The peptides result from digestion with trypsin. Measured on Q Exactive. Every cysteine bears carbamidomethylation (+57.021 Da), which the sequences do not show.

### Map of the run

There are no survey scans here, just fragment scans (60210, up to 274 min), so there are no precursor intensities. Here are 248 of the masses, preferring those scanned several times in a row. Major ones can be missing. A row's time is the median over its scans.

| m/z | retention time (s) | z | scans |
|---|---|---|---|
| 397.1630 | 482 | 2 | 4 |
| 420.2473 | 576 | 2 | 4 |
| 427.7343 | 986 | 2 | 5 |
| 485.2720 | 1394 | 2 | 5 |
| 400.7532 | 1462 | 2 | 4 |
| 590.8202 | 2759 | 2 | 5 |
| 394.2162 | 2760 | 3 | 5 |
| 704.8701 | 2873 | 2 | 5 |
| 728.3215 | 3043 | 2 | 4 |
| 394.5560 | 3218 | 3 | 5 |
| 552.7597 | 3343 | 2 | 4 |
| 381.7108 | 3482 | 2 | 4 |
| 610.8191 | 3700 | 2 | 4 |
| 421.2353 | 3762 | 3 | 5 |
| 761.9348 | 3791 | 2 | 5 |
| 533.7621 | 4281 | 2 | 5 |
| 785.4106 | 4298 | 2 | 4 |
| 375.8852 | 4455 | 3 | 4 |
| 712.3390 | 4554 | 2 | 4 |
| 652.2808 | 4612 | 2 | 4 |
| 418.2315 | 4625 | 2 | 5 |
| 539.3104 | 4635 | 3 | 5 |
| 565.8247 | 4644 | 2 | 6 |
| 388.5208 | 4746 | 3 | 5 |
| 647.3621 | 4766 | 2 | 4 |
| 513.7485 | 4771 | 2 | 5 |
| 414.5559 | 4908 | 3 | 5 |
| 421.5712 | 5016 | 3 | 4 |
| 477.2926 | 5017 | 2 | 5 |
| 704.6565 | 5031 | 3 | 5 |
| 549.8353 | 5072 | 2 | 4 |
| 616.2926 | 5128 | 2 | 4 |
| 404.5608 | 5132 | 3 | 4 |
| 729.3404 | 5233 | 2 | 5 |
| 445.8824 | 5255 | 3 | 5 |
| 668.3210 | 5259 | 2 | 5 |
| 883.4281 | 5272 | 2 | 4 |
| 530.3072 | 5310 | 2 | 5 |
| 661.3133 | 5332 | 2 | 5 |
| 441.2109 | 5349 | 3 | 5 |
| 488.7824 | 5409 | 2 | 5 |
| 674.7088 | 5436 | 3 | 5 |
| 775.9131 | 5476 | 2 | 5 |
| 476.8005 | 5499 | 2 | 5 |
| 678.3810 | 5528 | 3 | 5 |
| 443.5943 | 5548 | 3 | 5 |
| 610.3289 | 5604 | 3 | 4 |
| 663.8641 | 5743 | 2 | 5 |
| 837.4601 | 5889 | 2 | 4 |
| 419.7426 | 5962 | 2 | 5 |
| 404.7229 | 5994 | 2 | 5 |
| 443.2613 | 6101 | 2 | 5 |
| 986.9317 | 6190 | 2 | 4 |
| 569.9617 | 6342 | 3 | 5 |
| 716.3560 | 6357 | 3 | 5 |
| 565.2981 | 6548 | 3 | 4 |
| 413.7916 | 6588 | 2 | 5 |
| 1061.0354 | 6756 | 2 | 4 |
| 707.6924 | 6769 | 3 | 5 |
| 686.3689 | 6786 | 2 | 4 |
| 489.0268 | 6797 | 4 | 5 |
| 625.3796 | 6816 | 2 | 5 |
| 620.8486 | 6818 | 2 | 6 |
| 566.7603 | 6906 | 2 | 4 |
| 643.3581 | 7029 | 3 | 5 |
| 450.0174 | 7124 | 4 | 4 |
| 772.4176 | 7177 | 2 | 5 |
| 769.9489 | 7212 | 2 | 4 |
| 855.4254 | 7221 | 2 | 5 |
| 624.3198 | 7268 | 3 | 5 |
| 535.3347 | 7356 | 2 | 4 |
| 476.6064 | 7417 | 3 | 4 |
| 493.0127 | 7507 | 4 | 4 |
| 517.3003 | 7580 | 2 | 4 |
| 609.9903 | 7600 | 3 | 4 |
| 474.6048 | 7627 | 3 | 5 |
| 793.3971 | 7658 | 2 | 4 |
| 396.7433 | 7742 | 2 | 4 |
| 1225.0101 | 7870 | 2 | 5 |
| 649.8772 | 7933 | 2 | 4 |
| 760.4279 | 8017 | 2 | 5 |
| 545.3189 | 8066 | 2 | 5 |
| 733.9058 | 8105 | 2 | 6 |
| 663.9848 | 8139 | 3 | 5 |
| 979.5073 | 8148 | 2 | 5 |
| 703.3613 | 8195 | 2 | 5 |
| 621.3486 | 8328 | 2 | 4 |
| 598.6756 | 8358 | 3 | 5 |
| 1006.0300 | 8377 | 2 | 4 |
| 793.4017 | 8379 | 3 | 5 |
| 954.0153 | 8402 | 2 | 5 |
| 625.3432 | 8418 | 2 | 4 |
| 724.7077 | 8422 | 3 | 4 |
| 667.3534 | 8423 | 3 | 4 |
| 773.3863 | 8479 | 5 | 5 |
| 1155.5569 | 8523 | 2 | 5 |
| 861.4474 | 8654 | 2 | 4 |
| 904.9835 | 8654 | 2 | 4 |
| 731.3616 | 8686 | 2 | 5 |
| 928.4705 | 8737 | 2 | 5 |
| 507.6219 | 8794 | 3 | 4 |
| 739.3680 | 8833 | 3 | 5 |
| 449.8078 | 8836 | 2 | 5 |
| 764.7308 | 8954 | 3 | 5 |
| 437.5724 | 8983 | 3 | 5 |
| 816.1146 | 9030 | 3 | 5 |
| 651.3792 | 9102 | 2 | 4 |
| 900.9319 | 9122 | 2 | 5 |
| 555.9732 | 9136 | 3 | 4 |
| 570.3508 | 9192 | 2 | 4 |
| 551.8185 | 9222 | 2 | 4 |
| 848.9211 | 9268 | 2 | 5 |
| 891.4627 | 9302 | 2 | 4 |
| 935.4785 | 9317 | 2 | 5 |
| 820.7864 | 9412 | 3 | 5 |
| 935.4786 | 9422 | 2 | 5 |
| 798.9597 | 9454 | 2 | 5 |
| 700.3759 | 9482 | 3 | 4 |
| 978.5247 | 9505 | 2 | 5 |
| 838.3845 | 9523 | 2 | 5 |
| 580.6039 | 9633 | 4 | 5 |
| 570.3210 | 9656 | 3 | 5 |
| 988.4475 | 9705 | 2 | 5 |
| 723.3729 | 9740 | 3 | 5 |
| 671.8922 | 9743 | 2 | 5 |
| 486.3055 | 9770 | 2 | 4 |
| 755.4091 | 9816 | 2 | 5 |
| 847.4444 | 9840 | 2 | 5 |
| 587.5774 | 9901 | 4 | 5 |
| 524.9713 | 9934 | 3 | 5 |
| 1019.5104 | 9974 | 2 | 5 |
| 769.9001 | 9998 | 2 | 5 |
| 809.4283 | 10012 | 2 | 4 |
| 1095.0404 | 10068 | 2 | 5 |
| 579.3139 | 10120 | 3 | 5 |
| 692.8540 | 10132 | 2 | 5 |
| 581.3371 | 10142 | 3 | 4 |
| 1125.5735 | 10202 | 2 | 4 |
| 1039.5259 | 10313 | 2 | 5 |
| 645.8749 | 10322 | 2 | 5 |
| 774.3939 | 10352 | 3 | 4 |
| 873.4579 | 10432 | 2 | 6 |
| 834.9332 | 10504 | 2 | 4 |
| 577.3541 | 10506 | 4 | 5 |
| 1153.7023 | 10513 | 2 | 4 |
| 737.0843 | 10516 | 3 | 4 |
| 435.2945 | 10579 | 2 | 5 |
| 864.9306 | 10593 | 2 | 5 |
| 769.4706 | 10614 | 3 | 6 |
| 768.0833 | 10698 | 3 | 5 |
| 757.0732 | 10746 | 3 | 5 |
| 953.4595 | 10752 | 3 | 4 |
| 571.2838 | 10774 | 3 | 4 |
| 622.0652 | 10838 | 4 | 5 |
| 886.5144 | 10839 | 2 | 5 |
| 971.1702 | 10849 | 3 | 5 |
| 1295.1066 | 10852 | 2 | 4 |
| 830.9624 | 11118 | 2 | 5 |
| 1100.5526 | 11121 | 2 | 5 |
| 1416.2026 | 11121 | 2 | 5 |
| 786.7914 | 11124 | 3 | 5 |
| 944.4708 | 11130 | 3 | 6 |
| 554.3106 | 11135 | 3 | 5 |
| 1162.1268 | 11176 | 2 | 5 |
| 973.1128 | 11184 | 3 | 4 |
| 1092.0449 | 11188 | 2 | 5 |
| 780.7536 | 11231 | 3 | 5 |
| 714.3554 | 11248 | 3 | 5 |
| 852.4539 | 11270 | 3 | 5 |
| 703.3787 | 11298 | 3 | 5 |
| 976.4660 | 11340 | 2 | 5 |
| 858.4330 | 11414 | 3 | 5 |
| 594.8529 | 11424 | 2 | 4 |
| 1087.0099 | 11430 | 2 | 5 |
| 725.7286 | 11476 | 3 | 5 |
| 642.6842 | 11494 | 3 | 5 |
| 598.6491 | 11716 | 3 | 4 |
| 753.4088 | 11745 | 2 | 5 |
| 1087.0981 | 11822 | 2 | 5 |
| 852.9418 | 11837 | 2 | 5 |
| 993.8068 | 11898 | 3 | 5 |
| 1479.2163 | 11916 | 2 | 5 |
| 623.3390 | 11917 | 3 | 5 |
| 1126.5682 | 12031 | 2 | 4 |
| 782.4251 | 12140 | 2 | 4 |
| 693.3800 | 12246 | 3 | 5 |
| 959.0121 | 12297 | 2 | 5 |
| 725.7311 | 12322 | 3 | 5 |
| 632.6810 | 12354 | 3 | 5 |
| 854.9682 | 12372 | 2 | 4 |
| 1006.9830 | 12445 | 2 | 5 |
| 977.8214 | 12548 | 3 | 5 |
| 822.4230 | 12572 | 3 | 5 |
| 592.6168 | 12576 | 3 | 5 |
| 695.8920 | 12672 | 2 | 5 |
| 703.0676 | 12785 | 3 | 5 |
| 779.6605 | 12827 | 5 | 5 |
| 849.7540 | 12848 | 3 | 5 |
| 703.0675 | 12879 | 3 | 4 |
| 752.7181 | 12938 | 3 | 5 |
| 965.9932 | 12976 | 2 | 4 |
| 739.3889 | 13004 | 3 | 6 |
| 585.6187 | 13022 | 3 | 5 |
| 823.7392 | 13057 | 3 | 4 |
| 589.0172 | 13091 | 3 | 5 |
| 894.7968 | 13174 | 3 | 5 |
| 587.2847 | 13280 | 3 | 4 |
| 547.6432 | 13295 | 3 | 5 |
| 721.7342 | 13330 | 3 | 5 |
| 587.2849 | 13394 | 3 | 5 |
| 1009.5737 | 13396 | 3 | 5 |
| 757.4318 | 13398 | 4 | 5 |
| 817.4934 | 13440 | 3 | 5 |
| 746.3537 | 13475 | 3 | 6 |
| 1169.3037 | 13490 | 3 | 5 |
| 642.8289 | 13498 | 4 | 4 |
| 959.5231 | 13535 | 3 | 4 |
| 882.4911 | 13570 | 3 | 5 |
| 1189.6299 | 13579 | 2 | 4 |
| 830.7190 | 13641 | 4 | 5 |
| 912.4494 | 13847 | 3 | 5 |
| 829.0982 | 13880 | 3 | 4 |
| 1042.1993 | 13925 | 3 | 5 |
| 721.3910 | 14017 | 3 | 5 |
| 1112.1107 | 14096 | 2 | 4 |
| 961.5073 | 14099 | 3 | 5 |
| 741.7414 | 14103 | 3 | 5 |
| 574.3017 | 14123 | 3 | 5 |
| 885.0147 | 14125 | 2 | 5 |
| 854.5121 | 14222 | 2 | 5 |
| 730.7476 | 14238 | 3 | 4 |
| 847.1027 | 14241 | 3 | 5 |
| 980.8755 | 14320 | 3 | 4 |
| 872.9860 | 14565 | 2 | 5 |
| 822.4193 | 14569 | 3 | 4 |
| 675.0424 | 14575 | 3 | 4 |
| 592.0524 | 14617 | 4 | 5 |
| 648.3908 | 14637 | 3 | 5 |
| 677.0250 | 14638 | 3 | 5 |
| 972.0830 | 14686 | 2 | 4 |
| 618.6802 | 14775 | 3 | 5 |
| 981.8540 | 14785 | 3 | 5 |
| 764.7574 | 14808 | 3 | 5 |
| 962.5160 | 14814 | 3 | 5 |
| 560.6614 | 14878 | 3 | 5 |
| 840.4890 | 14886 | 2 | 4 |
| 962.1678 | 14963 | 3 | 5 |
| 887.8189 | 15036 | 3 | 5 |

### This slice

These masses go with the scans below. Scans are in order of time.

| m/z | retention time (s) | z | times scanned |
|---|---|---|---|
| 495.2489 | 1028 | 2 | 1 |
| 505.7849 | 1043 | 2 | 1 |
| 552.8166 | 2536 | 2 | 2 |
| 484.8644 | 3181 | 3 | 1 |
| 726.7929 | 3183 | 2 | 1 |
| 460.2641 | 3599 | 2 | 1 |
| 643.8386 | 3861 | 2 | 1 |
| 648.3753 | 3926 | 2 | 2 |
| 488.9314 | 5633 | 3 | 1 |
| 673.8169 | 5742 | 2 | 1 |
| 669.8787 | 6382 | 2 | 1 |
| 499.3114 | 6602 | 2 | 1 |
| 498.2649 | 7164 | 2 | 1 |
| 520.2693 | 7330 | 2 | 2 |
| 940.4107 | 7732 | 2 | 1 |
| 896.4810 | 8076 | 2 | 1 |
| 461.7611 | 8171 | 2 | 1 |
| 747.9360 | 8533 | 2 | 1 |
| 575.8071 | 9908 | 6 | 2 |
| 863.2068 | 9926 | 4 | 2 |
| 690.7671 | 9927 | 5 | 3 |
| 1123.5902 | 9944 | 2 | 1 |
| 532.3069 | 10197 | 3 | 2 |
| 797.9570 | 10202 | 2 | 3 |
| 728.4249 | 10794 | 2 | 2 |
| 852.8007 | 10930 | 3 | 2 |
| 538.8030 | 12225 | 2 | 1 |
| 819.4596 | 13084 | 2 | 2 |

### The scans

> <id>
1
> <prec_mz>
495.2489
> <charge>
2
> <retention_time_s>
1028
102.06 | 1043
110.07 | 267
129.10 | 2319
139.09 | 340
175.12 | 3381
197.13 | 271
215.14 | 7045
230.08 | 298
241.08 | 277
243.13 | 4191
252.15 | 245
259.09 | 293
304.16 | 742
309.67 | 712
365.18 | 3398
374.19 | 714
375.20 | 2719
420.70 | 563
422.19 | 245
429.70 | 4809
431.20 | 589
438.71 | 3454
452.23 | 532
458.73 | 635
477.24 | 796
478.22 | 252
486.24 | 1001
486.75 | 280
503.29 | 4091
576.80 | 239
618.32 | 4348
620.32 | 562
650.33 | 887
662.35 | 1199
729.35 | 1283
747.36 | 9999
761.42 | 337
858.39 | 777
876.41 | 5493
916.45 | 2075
Ions assigned: 175.12 (y1+) | 304.16 (y2+) | 375.20 (y3+) | 503.29 (y4+) | 252.15 (y4++) | 618.32 (y5+) | 309.67 (y5++) | 747.36 (y6+) | 374.19 (y6++) | 876.41 (y7+) | 438.71 (y7++) | 243.13 (b2+) | 729.35 (y6-H2O+) | 365.18 (y6-H2O++) | 858.39 (y7-H2O+) | 429.70 (y7-H2O++) | 215.14 (a2+) | 241.08 (EE-H2O internal) | 259.09 (EE internal) | 102.06 (E immonium)
Matches:
1. LEEDKAER | high

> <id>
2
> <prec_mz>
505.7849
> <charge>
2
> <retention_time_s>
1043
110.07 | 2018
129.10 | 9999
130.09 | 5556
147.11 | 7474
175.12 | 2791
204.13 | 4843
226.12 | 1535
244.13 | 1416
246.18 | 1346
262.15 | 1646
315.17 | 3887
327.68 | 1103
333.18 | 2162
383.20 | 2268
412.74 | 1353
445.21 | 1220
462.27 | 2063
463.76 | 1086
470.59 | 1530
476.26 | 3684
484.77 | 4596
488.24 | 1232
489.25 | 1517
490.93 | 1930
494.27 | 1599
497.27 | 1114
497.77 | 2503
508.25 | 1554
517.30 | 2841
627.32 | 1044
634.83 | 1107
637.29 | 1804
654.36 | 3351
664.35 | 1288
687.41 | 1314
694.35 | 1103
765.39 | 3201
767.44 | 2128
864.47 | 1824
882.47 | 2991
Ions assigned: 147.11 (y1+) | 246.18 (y2+) | 517.30 (y5+) | 654.36 (y6+) | 327.68 (y6++) | 767.44 (y7+) | 882.47 (y8+) | 244.13 (b2+) | 494.27 (b4+) | 694.35 (b6+) | 765.39 (b7+) | 383.20 (b7++) | 129.10 (y1-H2O+) | 130.09 (y1-NH3+) | 226.12 (b2-H2O+) | 476.26 (b4-H2O+) | 497.27 (prec-NH3++) | 110.07 (H immonium)
Matches:
1. KDIHAEAVK | high

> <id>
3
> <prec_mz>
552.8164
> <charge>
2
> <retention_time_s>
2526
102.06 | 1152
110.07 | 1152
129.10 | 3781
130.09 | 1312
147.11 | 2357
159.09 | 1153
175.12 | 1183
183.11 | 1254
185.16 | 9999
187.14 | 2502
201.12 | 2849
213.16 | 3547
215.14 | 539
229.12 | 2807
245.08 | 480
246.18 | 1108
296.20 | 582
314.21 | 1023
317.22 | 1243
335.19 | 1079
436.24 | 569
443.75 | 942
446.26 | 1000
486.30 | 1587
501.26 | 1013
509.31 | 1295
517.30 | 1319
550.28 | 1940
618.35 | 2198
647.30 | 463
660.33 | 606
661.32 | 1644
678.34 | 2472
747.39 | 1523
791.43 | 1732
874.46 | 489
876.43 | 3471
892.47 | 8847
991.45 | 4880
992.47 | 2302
Ions assigned: 147.11 (y1+) | 335.19 (y3+) | 436.24 (y4+) | 550.28 (y5+) | 678.34 (y6+) | 791.43 (y7+) | 892.47 (y8+) | 213.16 (b2+) | 314.21 (b3+) | 129.10 (y1-H2O+) | 130.09 (y1-NH3+) | 660.33 (y6-H2O+) | 661.32 (y6-NH3+) | 874.46 (y8-H2O+) | 296.20 (b3-H2O+) | 185.16 (a2+) | 183.11 (VT-H2O internal) | 187.14 (TL-CO internal) | 201.12 (VT internal) | 215.14 (TL internal)
Matches:
1. IVTLQNTSTK | high
Probably mixed in: IDEETAEAVK/2 at m/z 552.78, with 229.12 (b2+) | 246.18 (y2+) | 317.22 (y3+) | 446.26 (y4+) | 517.30 (y5+) | 747.39 (y7+) | 876.43 (y8+) | 991.45 (y9+)

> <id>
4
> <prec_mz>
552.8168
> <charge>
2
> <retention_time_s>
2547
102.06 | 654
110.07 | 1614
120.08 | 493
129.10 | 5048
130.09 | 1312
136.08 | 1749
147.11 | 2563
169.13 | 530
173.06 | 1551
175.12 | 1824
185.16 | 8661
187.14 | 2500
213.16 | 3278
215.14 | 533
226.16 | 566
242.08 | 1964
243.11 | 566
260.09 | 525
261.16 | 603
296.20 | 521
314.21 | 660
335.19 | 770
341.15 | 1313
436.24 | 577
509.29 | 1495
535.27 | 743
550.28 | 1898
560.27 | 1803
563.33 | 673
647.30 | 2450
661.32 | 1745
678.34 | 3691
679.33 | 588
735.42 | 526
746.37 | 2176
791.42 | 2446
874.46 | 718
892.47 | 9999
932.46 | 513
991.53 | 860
Same precursor as scan 3 and at about the same time. The peaks in common include scan 3's b3+, y1+, y3+, y4+, y5+, y6+, y7+ and y8+.
Ions assigned: 147.11 (y1+) | 335.19 (y3+) | 436.24 (y4+) | 550.28 (y5+) | 678.34 (y6+) | 791.42 (y7+) | 892.47 (y8+) | 991.53 (y9+) | 213.16 (b2+) | 314.21 (b3+) | 129.10 (y1-H2O+) | 130.09 (y1-NH3+) | 661.32 (y6-NH3+) | 874.46 (y8-H2O+) | 296.20 (b3-H2O+) | 185.16 (a2+) | 187.14 (TL-CO internal) | 215.14 (TL internal) | 243.11 (QN internal)
Matches:
1. IVTLQNTSTK | high

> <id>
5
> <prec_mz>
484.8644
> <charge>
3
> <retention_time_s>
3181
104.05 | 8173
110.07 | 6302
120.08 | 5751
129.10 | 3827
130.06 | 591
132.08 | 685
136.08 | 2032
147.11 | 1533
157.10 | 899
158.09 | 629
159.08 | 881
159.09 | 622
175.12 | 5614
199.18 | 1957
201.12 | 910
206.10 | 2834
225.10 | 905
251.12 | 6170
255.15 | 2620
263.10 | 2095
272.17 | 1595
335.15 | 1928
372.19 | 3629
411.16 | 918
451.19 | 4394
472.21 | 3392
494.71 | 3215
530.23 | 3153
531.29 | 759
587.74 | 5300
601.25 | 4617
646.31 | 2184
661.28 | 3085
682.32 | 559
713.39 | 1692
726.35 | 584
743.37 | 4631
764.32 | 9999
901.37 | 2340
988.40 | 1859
Ions assigned: 175.12 (y1+) | 335.15 (y2+) | 472.21 (y3+) | 601.25 (y4+) | 764.32 (y5+) | 901.37 (y6+) | 451.19 (y6++) | 988.40 (y7+) | 494.71 (y7++) | 530.23 (y8++) | 587.74 (y9++) | 661.28 (y10++) | 158.09 (y1-NH3+) | 251.12 (a2+) | 159.08 (AS internal) | 225.10 (SH internal) | 263.10 (FD internal) | 411.16 (DASH internal) | 104.05 (M immonium) | 110.07 (H immonium) | 120.08 (F immonium) | 136.08 (Y immonium)
Matches:
1. MFDASHYEHCR | high

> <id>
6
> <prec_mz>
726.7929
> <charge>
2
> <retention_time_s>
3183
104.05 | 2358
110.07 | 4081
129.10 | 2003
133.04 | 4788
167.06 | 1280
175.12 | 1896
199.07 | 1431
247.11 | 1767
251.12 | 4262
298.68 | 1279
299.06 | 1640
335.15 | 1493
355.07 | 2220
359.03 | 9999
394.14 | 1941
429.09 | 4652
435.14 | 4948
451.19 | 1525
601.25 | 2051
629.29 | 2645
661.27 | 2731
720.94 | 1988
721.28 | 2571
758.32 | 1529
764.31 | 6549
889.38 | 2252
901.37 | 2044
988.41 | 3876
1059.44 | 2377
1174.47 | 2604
The same neutral mass as scan 5, in a different charge state and at about the same time. Shared peaks include that scan's y1+, y2+, y4+, y5+, y6+, y6++, y7+ and y10++.
Ions assigned: 175.12 (y1+) | 335.15 (y2+) | 601.25 (y4+) | 764.31 (y5+) | 901.37 (y6+) | 451.19 (y6++) | 988.41 (y7+) | 1059.44 (y8+) | 1174.47 (y9+) | 661.27 (y10++) | 394.14 (b3+) | 251.12 (a2+) | 104.05 (M immonium) | 110.07 (H immonium) | 133.04 (C(cam) immonium)
Matches:
1. MFDASHYEHCR | high

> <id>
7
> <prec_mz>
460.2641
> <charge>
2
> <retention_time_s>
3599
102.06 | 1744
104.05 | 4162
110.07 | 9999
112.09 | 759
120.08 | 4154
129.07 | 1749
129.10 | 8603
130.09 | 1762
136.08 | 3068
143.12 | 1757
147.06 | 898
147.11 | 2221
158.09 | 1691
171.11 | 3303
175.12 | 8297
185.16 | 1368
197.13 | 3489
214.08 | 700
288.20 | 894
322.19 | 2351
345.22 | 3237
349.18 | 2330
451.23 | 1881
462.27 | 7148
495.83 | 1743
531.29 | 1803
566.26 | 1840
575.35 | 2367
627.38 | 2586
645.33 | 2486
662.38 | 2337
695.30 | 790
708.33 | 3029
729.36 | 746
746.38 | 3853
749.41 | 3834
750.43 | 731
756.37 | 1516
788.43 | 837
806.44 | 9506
Ions assigned: 175.12 (y1+) | 349.18 (y3+) | 462.27 (y4+) | 575.35 (y5+) | 662.38 (y6+) | 749.41 (y7+) | 806.44 (y8+) | 171.11 (b2+) | 158.09 (y1-NH3+) | 788.43 (y8-H2O+) | 143.12 (a2+) | 112.09 (R-NH3 immonium)
Matches:
1. LGSSILSSR | high

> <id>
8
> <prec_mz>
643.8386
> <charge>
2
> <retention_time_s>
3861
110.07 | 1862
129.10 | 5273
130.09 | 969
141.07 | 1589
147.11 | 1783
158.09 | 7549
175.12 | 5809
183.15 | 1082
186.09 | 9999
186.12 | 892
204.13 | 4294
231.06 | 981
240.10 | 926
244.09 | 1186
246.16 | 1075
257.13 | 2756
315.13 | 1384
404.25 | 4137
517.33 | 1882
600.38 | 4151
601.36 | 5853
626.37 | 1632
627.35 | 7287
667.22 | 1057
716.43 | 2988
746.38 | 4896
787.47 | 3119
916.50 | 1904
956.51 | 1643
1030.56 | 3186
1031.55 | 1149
Ions assigned: 147.11 (y1+) | 204.13 (y2+) | 404.25 (y4+) | 517.33 (y5+) | 716.43 (y7+) | 787.47 (y8+) | 916.50 (y9+) | 1030.56 (y10+) | 186.09 (b2+) | 257.13 (b3+) | 129.10 (y1-H2O+) | 130.09 (y1-NH3+) | 240.10 (b3-NH3+) | 158.09 (a2+) | 244.09 (NE internal) | 315.13 (ANE internal)
Matches:
1. NAANEAAQISIGK | high

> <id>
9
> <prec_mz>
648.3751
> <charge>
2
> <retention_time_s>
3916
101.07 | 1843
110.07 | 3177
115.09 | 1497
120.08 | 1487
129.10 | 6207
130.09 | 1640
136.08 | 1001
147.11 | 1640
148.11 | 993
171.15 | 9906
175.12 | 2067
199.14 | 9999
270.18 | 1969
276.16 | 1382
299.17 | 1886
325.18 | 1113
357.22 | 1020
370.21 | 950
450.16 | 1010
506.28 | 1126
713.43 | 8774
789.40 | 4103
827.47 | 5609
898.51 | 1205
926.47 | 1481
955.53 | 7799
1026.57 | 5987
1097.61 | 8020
Ions assigned: 175.12 (y1+) | 276.16 (y2+) | 713.43 (y6+) | 357.22 (y6++) | 827.47 (y7+) | 898.51 (y8+) | 955.53 (y9+) | 1026.57 (y10+) | 1097.61 (y11+) | 199.14 (b2+) | 270.18 (b3+) | 171.15 (a2+) | 299.17 (VAAG internal) | 325.18 (PVQ internal) | 101.07 (Q immonium)
Matches:
1. VVAAGANPVQITR | high

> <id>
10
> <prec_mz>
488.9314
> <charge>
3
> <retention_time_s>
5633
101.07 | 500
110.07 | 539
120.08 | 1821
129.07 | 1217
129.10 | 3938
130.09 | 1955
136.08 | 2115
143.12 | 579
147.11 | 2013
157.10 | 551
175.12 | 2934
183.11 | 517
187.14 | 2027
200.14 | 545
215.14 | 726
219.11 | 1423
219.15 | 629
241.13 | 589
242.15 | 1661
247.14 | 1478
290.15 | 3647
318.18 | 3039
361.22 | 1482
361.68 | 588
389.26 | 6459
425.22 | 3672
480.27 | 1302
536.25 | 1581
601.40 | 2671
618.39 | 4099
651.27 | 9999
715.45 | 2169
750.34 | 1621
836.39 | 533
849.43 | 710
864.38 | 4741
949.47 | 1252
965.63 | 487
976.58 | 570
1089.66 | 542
Ions assigned: 175.12 (y1+) | 389.26 (y3+) | 601.40 (y5+) | 715.45 (y6+) | 536.25 (b4+) | 651.27 (b5+) | 750.34 (b6+) | 864.38 (b7+) | 241.13 (b2-NH3+) | 836.39 (a7+) | 187.14 (TI-CO internal) | 215.14 (TI internal) | 136.08 (Y immonium)
Matches:
1. TRYDDVNLVTIR | high

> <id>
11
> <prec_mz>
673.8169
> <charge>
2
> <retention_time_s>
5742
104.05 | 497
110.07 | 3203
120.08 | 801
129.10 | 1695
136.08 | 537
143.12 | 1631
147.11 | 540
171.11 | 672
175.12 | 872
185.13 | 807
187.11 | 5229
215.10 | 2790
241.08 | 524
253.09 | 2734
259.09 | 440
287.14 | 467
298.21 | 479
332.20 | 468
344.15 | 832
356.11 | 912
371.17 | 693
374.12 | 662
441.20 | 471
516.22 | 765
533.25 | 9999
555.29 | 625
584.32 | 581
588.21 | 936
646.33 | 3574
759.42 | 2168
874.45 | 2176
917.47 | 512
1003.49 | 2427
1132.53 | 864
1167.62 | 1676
Ions assigned: 175.12 (y1+) | 533.25 (y4+) | 646.33 (y5+) | 759.42 (y6+) | 874.45 (y7+) | 1003.49 (y8+) | 1132.53 (y9+) | 215.10 (b2+) | 344.15 (b3+) | 588.21 (b5+) | 516.22 (y4-NH3+) | 187.11 (a2+) | 356.11 (EED-H2O internal) | 374.12 (EED internal)
Matches:
1. DVEEDIIPTCR | high

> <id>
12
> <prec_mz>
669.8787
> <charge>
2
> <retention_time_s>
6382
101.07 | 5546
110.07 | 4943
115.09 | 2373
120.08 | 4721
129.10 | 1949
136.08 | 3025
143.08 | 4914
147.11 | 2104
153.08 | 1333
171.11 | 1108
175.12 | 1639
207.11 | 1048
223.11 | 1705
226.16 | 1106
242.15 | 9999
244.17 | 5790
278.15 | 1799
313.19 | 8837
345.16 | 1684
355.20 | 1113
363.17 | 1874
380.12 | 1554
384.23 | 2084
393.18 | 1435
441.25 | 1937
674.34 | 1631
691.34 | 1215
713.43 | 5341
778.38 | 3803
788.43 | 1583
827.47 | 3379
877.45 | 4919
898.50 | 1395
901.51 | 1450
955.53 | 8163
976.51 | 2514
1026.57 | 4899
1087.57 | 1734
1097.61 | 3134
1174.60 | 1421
Relative to scan 9, this peptide measures about 43.01 Da heavier. Recurring here: scan 9's y1+, y6+, y7+, y9+, y10+ and y11+. Moved by the same mass: scan 9's b2+ to 242.15, b3+ to 313.19.
Ions assigned: 175.12 (y1+) | 713.43 (y6+) | 827.47 (y7+) | 955.53 (y9+) | 1026.57 (y10+) | 1097.61 (y11+) | 143.08 (b1+) | 242.15 (b2+) | 313.19 (b3+) | 384.23 (b4+) | 441.25 (b5+) | 115.09 (a1+) | 171.11 (VA internal) | 101.07 (Q immonium)
Matches:
1. (carb)-VVAAGANPVQITR | fairly high

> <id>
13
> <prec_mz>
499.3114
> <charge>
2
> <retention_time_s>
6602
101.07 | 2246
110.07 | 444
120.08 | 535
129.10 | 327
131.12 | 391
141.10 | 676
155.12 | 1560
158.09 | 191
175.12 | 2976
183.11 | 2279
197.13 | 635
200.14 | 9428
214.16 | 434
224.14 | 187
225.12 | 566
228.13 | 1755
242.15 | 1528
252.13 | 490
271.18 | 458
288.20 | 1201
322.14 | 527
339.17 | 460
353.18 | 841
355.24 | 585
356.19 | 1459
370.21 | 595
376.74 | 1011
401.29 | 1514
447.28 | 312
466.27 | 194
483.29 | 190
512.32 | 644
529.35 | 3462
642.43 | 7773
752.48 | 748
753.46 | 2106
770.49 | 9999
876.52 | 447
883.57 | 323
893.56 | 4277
Ions assigned: 175.12 (y1+) | 288.20 (y2+) | 401.29 (y3+) | 529.35 (y4+) | 642.43 (y5+) | 770.49 (y6+) | 883.57 (y7+) | 228.13 (b2+) | 356.19 (b3+) | 158.09 (y1-NH3+) | 271.18 (y2-NH3+) | 512.32 (y4-NH3+) | 753.46 (y6-NH3+) | 339.17 (b3-NH3+) | 200.14 (a2+) | 214.16 (LQ-CO internal) | 242.15 (LQ internal) | 355.24 (LQL internal) | 370.21 (QLQ internal) | 483.29 (LQLQ internal) | 101.07 (Q immonium)
Matches:
1. NLQLQLIR | high

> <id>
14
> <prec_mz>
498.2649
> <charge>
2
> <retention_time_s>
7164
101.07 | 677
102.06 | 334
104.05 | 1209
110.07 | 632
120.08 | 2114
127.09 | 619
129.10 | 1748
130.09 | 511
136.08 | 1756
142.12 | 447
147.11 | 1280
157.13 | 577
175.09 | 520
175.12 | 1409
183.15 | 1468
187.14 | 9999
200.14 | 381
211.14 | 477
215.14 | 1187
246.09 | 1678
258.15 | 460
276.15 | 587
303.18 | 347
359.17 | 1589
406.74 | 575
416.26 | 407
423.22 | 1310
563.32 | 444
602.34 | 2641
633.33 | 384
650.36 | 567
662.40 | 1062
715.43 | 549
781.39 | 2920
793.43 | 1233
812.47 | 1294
Ions assigned: 147.11 (y1+) | 276.15 (y2+) | 423.22 (y3+) | 650.36 (y5+) | 781.39 (y6+) | 215.14 (b2+) | 129.10 (y1-H2O+) | 130.09 (y1-NH3+) | 258.15 (y2-H2O+) | 633.33 (y5-NH3+) | 187.14 (a2+) | 246.09 (MN internal) | 359.17 (IMN internal) | 102.06 (E immonium) | 104.05 (M immonium) | 120.08 (F immonium)
Matches:
1. TIMNIFEK | high

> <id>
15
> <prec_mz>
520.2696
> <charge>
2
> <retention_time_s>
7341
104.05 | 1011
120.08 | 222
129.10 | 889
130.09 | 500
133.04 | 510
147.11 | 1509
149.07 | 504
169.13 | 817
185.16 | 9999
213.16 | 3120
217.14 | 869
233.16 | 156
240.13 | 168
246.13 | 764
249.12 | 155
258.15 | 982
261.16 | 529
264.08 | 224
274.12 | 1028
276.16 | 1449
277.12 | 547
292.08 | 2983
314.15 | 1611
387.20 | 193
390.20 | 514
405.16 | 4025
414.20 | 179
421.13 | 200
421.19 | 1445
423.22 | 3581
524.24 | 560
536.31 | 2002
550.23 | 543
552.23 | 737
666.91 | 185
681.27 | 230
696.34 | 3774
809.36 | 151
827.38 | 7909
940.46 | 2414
Ions assigned: 147.11 (y1+) | 276.16 (y2+) | 423.22 (y3+) | 536.31 (y4+) | 696.34 (y5+) | 827.38 (y6+) | 414.20 (y6++) | 940.46 (y7+) | 213.16 (b2+) | 129.10 (y1-H2O+) | 130.09 (y1-NH3+) | 258.15 (y2-H2O+) | 809.36 (y6-H2O+) | 185.16 (a2+) | 233.16 (LF-CO internal) | 246.13 (CL-CO internal) | 249.12 (FE-CO internal) | 261.16 (LF internal) | 264.08 (MC-CO internal) | 274.12 (CL internal) | 277.12 (FE internal) | 292.08 (MC internal) | 390.20 (LFE internal) | 405.16 (LMC internal) | 421.19 (CLF internal) | 550.23 (CLFE internal) | 552.23 (MCLF internal) | 104.05 (M immonium) | 120.08 (F immonium) | 133.04 (C(cam) immonium)
Matches:
1. VLMCLFEK | high

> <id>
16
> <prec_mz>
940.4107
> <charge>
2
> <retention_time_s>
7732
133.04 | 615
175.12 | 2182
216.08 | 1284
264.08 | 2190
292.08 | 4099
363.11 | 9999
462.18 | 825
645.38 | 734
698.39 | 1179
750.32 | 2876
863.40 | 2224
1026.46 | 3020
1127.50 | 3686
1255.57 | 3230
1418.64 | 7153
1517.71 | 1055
Ions assigned: 175.12 (y1+) | 750.32 (y6+) | 863.40 (y7+) | 1026.46 (y8+) | 1127.50 (y9+) | 1255.57 (y10+) | 1418.64 (y11+) | 1517.71 (y12+) | 292.08 (b2+) | 363.11 (b3+) | 462.18 (b4+) | 133.04 (a1+) | 264.08 (a2+)
Matches:
1. CMAVYQTYINSMNER | high

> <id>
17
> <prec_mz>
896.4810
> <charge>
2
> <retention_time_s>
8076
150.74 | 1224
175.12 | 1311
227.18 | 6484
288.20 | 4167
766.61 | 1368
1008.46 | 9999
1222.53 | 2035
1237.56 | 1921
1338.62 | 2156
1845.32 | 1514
Ions assigned: 175.12 (y1+) | 288.20 (y2+) | 1008.46 (y8+) | 1237.56 (y10+) | 1338.62 (y11+) | 227.18 (b2+)
Matches:
1. LLIITTQPYTEDDIR isolated at M+1 | fairly high

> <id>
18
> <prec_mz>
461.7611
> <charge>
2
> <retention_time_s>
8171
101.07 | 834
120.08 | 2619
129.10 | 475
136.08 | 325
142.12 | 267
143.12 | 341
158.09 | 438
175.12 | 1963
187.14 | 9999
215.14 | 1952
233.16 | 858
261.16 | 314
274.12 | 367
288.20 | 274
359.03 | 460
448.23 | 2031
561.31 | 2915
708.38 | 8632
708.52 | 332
Ions assigned: 175.12 (y1+) | 448.23 (y3+) | 561.31 (y4+) | 708.38 (y5+) | 215.14 (b2+) | 158.09 (y1-NH3+) | 187.14 (a2+) | 233.16 (LF-CO internal) | 261.16 (LF internal) | 274.12 (SW internal) | 120.08 (F immonium)
Matches:
1. TLFLSWR | medium

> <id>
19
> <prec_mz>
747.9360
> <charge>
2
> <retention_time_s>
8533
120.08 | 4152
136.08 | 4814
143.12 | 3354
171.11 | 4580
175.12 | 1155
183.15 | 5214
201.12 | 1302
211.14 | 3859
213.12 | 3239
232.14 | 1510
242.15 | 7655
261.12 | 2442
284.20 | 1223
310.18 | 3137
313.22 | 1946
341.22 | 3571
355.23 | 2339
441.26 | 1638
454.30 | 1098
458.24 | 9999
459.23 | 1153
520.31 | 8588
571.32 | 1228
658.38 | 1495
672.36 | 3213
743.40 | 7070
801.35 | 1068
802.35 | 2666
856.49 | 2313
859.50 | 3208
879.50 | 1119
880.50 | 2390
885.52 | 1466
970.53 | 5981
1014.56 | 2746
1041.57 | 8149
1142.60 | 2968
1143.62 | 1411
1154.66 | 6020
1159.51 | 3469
Ions assigned: 175.12 (y1+) | 232.14 (y2+) | 458.24 (y4+) | 571.32 (y5+) | 672.36 (y6+) | 743.40 (y7+) | 856.49 (y8+) | 970.53 (y9+) | 1041.57 (y10+) | 1154.66 (y11+) | 171.11 (b2+) | 242.15 (b3+) | 341.22 (b4+) | 454.30 (b5+) | 143.12 (a2+) | 313.22 (a4+) | 183.15 (IP-CO internal) | 211.14 (IP internal) | 284.20 (AVL internal) | 355.23 (AVLA internal)
Matches:
1. AVAVLANLATIPEGR | high

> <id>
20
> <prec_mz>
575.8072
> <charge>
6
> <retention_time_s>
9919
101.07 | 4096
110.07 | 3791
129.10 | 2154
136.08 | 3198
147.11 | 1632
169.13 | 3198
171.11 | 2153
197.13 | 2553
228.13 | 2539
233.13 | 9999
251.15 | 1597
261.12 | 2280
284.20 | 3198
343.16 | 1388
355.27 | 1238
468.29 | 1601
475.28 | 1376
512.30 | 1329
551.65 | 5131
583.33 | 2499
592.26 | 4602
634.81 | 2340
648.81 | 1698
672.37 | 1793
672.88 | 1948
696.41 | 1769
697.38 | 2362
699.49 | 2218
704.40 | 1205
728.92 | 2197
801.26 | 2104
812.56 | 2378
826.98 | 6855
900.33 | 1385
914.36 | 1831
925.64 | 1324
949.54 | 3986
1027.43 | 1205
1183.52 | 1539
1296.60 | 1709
Ions assigned: 147.11 (y1+) | 468.29 (y4+) | 949.54 (y9+) | 475.28 (y9++) | 672.37 (y12++) | 728.92 (y13++) | 826.98 (y15++) | 551.65 (y15+++) | 171.11 (b2+) | 284.20 (b3+) | 1183.52 (b10+) | 592.26 (b10++) | 1296.60 (b11+) | 648.81 (b11++) | 129.10 (y1-H2O+) | 169.13 (PV-CO internal) | 197.13 (PV internal) | 233.13 (PY-CO internal) | 251.15 (LH internal) | 261.12 (PY internal) | 704.40 (PVLHEK internal) | 101.07 (Q immonium) | 110.07 (H immonium) | 136.08 (Y immonium) | 672.88 (y12++ isotope)
Matches:
1. LGLVECMNHELLQPYPVLHEKPGDLVAHIK | fairly high

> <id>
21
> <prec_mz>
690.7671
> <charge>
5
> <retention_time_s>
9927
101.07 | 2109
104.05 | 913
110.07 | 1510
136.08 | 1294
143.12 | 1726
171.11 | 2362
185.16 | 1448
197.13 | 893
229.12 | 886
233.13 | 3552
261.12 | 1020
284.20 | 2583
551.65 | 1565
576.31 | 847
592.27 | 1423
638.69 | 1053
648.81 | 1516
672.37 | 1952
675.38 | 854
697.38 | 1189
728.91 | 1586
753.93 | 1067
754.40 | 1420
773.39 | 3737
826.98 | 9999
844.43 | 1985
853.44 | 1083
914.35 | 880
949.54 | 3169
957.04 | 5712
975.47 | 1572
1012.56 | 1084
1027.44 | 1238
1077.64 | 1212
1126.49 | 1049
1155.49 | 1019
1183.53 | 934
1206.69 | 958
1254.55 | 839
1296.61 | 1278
Same neutral mass as scan 20, in a different charge state and at about the same time. Shared peaks include that scan's b10++, b11+, b11++, y9+, y12++, y13++, y15++ and y15+++.
Ions assigned: 949.54 (y9+) | 1077.64 (y10+) | 1206.69 (y11+) | 672.37 (y12++) | 728.91 (y13++) | 826.98 (y15++) | 551.65 (y15+++) | 957.04 (y17++) | 171.11 (b2+) | 284.20 (b3+) | 1183.53 (b10+) | 592.27 (b10++) | 1296.61 (b11+) | 648.81 (b11++) | 143.12 (a2+) | 197.13 (PV internal) | 229.12 (VE internal) | 233.13 (PY-CO internal) | 261.12 (PY internal) | 576.31 (PVLHE internal) | 101.07 (Q immonium) | 104.05 (M immonium) | 110.07 (H immonium) | 136.08 (Y immonium)
Matches:
1. LGLVECMNHELLQPYPVLHEKPGDLVAHIK | fairly high

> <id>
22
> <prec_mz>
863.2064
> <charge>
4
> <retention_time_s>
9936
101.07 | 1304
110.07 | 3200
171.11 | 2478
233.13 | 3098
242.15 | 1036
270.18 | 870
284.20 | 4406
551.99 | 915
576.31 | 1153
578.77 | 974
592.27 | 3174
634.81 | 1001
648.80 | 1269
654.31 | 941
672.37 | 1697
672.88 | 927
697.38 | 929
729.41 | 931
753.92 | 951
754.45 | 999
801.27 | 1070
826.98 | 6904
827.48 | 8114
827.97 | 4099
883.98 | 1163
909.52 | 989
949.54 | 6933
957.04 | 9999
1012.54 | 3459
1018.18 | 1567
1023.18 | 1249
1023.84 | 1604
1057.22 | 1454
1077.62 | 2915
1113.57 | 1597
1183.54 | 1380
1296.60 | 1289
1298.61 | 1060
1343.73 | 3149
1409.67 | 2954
The same neutral mass as scan 21, in a different charge state and at about the same time. Recurring here: scan 21's b10+, b10++, b11+, b11++, y9+, y12++, y15++ and y17++.
Ions assigned: 949.54 (y9+) | 1343.73 (y12+) | 672.37 (y12++) | 826.98 (y15++) | 957.04 (y17++) | 1077.62 (y19++) | 1023.18 (y26+++) | 171.11 (b2+) | 284.20 (b3+) | 1183.54 (b10+) | 592.27 (b10++) | 1296.60 (b11+) | 648.80 (b11++) | 1409.67 (b12+) | 1012.54 (y18-NH3++) | 1113.57 (b19-H2O++) | 242.15 (LQ internal) | 270.18 (GLV internal) | 101.07 (Q immonium) | 110.07 (H immonium)
Matches:
1. LGLVECMNHELLQPYPVLHEKPGDLVAHIK | fairly high

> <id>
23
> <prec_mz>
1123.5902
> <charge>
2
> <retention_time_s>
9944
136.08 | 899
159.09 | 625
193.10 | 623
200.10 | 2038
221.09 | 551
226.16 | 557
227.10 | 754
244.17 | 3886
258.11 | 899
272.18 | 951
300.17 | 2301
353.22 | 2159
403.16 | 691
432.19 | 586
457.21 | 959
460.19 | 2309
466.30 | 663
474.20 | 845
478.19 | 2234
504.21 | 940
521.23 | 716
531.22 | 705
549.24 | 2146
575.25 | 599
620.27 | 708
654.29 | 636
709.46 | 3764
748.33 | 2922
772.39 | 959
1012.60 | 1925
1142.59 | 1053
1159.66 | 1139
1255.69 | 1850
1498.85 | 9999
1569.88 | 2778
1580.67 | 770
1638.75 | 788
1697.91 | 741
Ions assigned: 244.17 (y2+) | 709.46 (y7+) | 1012.60 (y10+) | 1159.66 (y11+) | 1498.85 (y14+) | 1569.88 (y15+) | 221.09 (b2+) | 478.19 (b5+) | 549.24 (b6+) | 748.33 (b8+) | 226.16 (y2-H2O+) | 531.22 (b6-H2O+) | 193.10 (a2+) | 521.23 (a6+) | 200.10 (AQ internal) | 227.10 (PE internal) | 258.11 (ADA internal) | 353.22 (PALA internal) | 466.30 (PALAI internal) | 136.08 (Y immonium)
Matches:
1. GYADAAQAPELFTTTPALAIPK | fairly high

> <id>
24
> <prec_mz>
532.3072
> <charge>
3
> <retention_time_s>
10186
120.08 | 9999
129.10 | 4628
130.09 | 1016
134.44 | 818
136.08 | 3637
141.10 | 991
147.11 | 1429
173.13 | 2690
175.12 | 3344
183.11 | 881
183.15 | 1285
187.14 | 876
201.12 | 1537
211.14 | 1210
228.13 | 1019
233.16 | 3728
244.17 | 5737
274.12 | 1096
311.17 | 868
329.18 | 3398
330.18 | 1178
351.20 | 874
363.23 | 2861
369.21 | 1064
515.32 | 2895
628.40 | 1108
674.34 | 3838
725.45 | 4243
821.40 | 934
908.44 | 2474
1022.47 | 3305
Ions assigned: 147.11 (y1+) | 244.17 (y2+) | 515.32 (y5+) | 628.40 (y6+) | 725.45 (y7+) | 363.23 (y7++) | 329.18 (b3+) | 129.10 (y1-H2O+) | 130.09 (y1-NH3+) | 311.17 (b3-H2O+) | 187.14 (a2+) | 369.21 (PLAS internal)
Matches:
1. LTNLAEIDPLASLPK | fairly high

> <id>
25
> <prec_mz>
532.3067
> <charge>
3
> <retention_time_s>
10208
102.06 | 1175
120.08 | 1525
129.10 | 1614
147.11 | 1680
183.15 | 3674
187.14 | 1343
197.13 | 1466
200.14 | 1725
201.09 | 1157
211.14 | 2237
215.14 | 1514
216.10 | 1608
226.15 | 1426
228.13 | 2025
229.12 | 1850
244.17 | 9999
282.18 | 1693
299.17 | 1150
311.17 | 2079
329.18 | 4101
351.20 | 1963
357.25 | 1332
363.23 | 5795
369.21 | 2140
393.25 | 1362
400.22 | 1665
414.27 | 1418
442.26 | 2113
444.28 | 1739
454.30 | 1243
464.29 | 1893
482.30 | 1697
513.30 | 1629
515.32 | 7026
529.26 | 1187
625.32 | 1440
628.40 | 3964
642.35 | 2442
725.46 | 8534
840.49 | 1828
Same precursor as scan 24 and at about the same time. Recurring here: that scan's b3+, y1+, y2+, y5+, y6+, y7+ and y7++.
Ions assigned: 147.11 (y1+) | 244.17 (y2+) | 357.25 (y3+) | 444.28 (y4+) | 515.32 (y5+) | 628.40 (y6+) | 725.46 (y7+) | 363.23 (y7++) | 840.49 (y8+) | 215.14 (b2+) | 329.18 (b3+) | 442.26 (b4+) | 513.30 (b5+) | 642.35 (b6+) | 129.10 (y1-H2O+) | 226.15 (y2-H2O+) | 197.13 (b2-H2O+) | 311.17 (b3-H2O+) | 625.32 (b6-NH3+) | 187.14 (a2+) | 414.27 (a4+) | 183.15 (PL-CO internal) | 200.14 (NL-CO internal) | 201.09 (AE internal) | 211.14 (PL internal) | 216.10 (TN internal) | 228.13 (NL internal) | 229.12 (ID internal) | 282.18 (PLA internal) | 299.17 (NLA internal) | 369.21 (PLAS internal) | 400.22 (TNLA internal) | 482.30 (PLASL internal) | 102.06 (E immonium)
Matches:
1. LTNLAEIDPLASLPK | high

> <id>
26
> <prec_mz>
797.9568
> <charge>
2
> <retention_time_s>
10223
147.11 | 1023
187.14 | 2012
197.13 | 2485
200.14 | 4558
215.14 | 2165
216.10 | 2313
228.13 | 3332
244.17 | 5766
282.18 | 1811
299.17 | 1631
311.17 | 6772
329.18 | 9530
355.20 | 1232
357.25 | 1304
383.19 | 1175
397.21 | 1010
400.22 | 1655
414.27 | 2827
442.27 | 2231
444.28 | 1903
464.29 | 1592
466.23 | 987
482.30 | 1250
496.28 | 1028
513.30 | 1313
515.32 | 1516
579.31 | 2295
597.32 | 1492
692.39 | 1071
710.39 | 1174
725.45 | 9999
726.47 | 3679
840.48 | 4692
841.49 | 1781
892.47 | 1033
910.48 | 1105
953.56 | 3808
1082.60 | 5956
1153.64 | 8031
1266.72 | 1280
Same neutral mass as scan 24, in a different charge state. Recurring here: scan 24's b3+, y1+, y2+, y5+ and y7+.
Ions assigned: 147.11 (y1+) | 244.17 (y2+) | 357.25 (y3+) | 444.28 (y4+) | 515.32 (y5+) | 725.45 (y7+) | 840.48 (y8+) | 953.56 (y9+) | 1082.60 (y10+) | 1153.64 (y11+) | 1266.72 (y12+) | 215.14 (b2+) | 329.18 (b3+) | 442.27 (b4+) | 513.30 (b5+) | 197.13 (b2-H2O+) | 311.17 (b3-H2O+) | 496.28 (b5-NH3+) | 187.14 (a2+) | 414.27 (a4+) | 200.14 (NL-CO internal) | 216.10 (TN internal) | 228.13 (NL internal) | 282.18 (PLA internal) | 299.17 (NLA internal) | 397.21 (DPLA internal) | 400.22 (TNLA internal) | 482.30 (PLASL internal)
Matches:
1. LTNLAEIDPLASLPK | high

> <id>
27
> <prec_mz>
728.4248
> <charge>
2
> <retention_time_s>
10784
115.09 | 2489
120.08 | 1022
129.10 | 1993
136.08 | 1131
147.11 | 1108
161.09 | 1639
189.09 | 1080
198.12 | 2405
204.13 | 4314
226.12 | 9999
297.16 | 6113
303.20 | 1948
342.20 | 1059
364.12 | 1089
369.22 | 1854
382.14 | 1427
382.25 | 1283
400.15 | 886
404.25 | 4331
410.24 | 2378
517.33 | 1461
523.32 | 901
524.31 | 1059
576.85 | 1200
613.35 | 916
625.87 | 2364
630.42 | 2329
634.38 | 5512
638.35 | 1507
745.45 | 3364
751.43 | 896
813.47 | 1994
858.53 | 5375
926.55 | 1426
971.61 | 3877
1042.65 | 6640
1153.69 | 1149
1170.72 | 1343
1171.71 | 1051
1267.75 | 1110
Ions assigned: 147.11 (y1+) | 204.13 (y2+) | 303.20 (y3+) | 404.25 (y4+) | 517.33 (y5+) | 630.42 (y6+) | 745.45 (y7+) | 858.53 (y8+) | 971.61 (y9+) | 1042.65 (y10+) | 1170.72 (y11+) | 634.38 (y12++) | 189.09 (b2+) | 129.10 (y1-H2O+) | 1153.69 (y11-NH3+) | 576.85 (y11-H2O++) | 625.87 (y12-NH3++) | 161.09 (a2+) | 198.12 (PQ-CO internal) | 226.12 (PQ internal) | 297.16 (PQA internal) | 342.20 (ILD internal) | 410.24 (PQAI internal) | 523.32 (PQAIL internal) | 638.35 (PQAILD internal)
Matches:
1. TSPQAILDLITVGK | high

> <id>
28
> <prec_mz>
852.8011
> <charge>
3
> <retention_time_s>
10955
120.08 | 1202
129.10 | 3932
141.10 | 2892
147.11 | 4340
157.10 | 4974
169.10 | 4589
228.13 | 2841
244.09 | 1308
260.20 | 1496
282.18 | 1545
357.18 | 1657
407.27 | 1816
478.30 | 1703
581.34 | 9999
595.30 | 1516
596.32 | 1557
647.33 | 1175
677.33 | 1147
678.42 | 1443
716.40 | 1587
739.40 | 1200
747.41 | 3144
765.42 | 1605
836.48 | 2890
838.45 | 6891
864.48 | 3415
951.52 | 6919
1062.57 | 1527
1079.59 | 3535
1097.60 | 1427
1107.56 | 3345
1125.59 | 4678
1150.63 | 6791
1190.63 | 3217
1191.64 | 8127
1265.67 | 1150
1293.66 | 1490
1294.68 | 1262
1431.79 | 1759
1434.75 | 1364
Ions assigned: 147.11 (y1+) | 260.20 (y2+) | 407.27 (y3+) | 478.30 (y4+) | 678.42 (y6+) | 838.45 (y7+) | 1079.59 (y9+) | 1150.63 (y10+) | 1431.79 (y13+) | 716.40 (y13++) | 864.48 (b8+) | 951.52 (b9+) | 1125.59 (b11+) | 1293.66 (b13+) | 739.40 (b15++) | 129.10 (y1-H2O+) | 1062.57 (y9-NH3+) | 1107.56 (b11-H2O+) | 141.10 (PA-CO internal) | 169.10 (PA internal) | 282.18 (PAL internal) | 595.30 (PAD(me)PSI internal) | 120.08 (F immonium)
Matches:
1. IRPAD(me)PSISSSPALAQLCSLAFIK | low
2. IR(me)PADPSISSSPALAQLCSLAFIK | very low
The fragments leave the site open.

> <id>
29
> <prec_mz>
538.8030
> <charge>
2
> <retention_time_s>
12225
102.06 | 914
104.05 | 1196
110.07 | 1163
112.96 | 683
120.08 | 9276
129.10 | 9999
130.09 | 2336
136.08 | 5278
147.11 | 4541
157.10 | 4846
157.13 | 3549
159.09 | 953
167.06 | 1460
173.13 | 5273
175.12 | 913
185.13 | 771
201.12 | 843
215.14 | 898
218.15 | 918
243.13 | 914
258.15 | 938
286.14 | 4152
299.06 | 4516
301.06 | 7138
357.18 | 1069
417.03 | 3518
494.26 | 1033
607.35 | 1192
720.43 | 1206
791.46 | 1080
Ions assigned: nothing assigned
Matches: none found

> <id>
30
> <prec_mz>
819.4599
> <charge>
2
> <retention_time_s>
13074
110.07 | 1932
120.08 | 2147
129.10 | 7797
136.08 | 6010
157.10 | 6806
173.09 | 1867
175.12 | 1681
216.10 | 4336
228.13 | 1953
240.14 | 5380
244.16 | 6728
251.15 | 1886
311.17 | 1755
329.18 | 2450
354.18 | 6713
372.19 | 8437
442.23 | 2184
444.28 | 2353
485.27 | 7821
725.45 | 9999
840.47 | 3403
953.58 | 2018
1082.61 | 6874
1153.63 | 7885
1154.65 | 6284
Relative to scan 24, this peptide measures about 43.01 Da heavier. Recurring here: scan 24's y2+ and y7+. Moved by the same mass: scan 24's b3+ to 372.19.
Ions assigned: 244.16 (y2+) | 444.28 (y4+) | 725.45 (y7+) | 953.58 (y9+) | 1082.61 (y10+) | 1153.63 (y11+) | 157.10 (b1+) | 372.19 (b3+) | 485.27 (b4+) | 240.14 (b2-H2O+) | 354.18 (b3-H2O+) | 129.10 (a1+) | 216.10 (TN internal) | 228.13 (NL internal) | 311.17 (TNL-H2O internal) | 329.18 (TNL internal)
Matches:
1. (carb)-LTNLAEIDPLASLPK | fairly high

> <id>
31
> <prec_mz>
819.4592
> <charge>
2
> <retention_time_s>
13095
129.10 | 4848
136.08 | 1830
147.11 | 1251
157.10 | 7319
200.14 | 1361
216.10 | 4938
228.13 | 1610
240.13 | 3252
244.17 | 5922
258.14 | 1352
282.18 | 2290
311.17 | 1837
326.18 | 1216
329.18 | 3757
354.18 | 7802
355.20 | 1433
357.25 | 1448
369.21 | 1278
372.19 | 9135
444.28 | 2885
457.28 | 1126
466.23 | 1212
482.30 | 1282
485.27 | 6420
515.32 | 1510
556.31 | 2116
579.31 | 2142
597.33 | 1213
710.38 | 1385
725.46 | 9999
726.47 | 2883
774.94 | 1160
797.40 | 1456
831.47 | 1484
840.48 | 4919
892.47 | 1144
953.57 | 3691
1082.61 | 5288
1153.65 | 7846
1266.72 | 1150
The same precursor as scan 30 and at about the same time. Shared peaks include scan 30's b3+, b4+, y2+, y4+, y7+, y9+, y10+ and y11+.
Ions assigned: 147.11 (y1+) | 244.17 (y2+) | 357.25 (y3+) | 444.28 (y4+) | 515.32 (y5+) | 725.46 (y7+) | 840.48 (y8+) | 953.57 (y9+) | 1082.61 (y10+) | 1153.65 (y11+) | 1266.72 (y12+) | 157.10 (b1+) | 258.14 (b2+) | 372.19 (b3+) | 485.27 (b4+) | 556.31 (b5+) | 240.13 (b2-H2O+) | 354.18 (b3-H2O+) | 129.10 (a1+) | 457.28 (a4+) | 200.14 (NL-CO internal) | 216.10 (TN internal) | 228.13 (NL internal) | 282.18 (PLA internal) | 311.17 (TNL-H2O internal) | 329.18 (TNL internal) | 369.21 (PLAS internal) | 482.30 (PLASL internal)
Matches:
1. (carb)-LTNLAEIDPLASLPK | fairly high

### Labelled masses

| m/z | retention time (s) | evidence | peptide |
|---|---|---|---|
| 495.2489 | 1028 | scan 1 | LEEDKAER |
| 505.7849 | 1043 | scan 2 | KDIHAEAVK |
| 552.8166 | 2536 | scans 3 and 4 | IVTLQNTSTK |
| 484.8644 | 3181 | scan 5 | MFDASHYEHCR |
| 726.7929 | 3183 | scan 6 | MFDASHYEHCR |
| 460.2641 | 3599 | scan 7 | LGSSILSSR |
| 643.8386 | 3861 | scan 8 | NAANEAAQISIGK |
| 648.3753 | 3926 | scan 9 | VVAAGANPVQITR |
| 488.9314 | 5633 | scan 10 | TRYDDVNLVTIR |
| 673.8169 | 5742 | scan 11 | DVEEDIIPTCR |
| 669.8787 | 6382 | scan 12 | (carb)-VVAAGANPVQITR |
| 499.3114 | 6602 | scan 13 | NLQLQLIR |
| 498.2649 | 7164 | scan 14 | TIMNIFEK |
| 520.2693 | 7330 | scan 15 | VLMCLFEK |
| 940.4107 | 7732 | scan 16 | CMAVYQTYINSMNER |
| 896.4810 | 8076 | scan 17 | LLIITTQPYTEDDIR isolated at M+1 |
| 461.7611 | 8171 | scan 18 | TLFLSWR (uncertain) |
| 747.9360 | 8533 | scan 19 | AVAVLANLATIPEGR |
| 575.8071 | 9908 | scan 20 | LGLVECMNHELLQPYPVLHEKPGDLVAHIK |
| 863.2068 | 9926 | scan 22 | LGLVECMNHELLQPYPVLHEKPGDLVAHIK |
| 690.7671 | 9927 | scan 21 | LGLVECMNHELLQPYPVLHEKPGDLVAHIK |
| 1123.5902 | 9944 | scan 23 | GYADAAQAPELFTTTPALAIPK |
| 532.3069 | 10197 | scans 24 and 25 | LTNLAEIDPLASLPK |
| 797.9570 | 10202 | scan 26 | LTNLAEIDPLASLPK |
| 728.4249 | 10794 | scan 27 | TSPQAILDLITVGK |
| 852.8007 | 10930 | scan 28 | IRPAD(me)PSISSSPALAQLCSLAFIK (site uncertain) |
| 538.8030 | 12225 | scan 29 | unknown |
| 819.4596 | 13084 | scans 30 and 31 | (carb)-LTNLAEIDPLASLPK |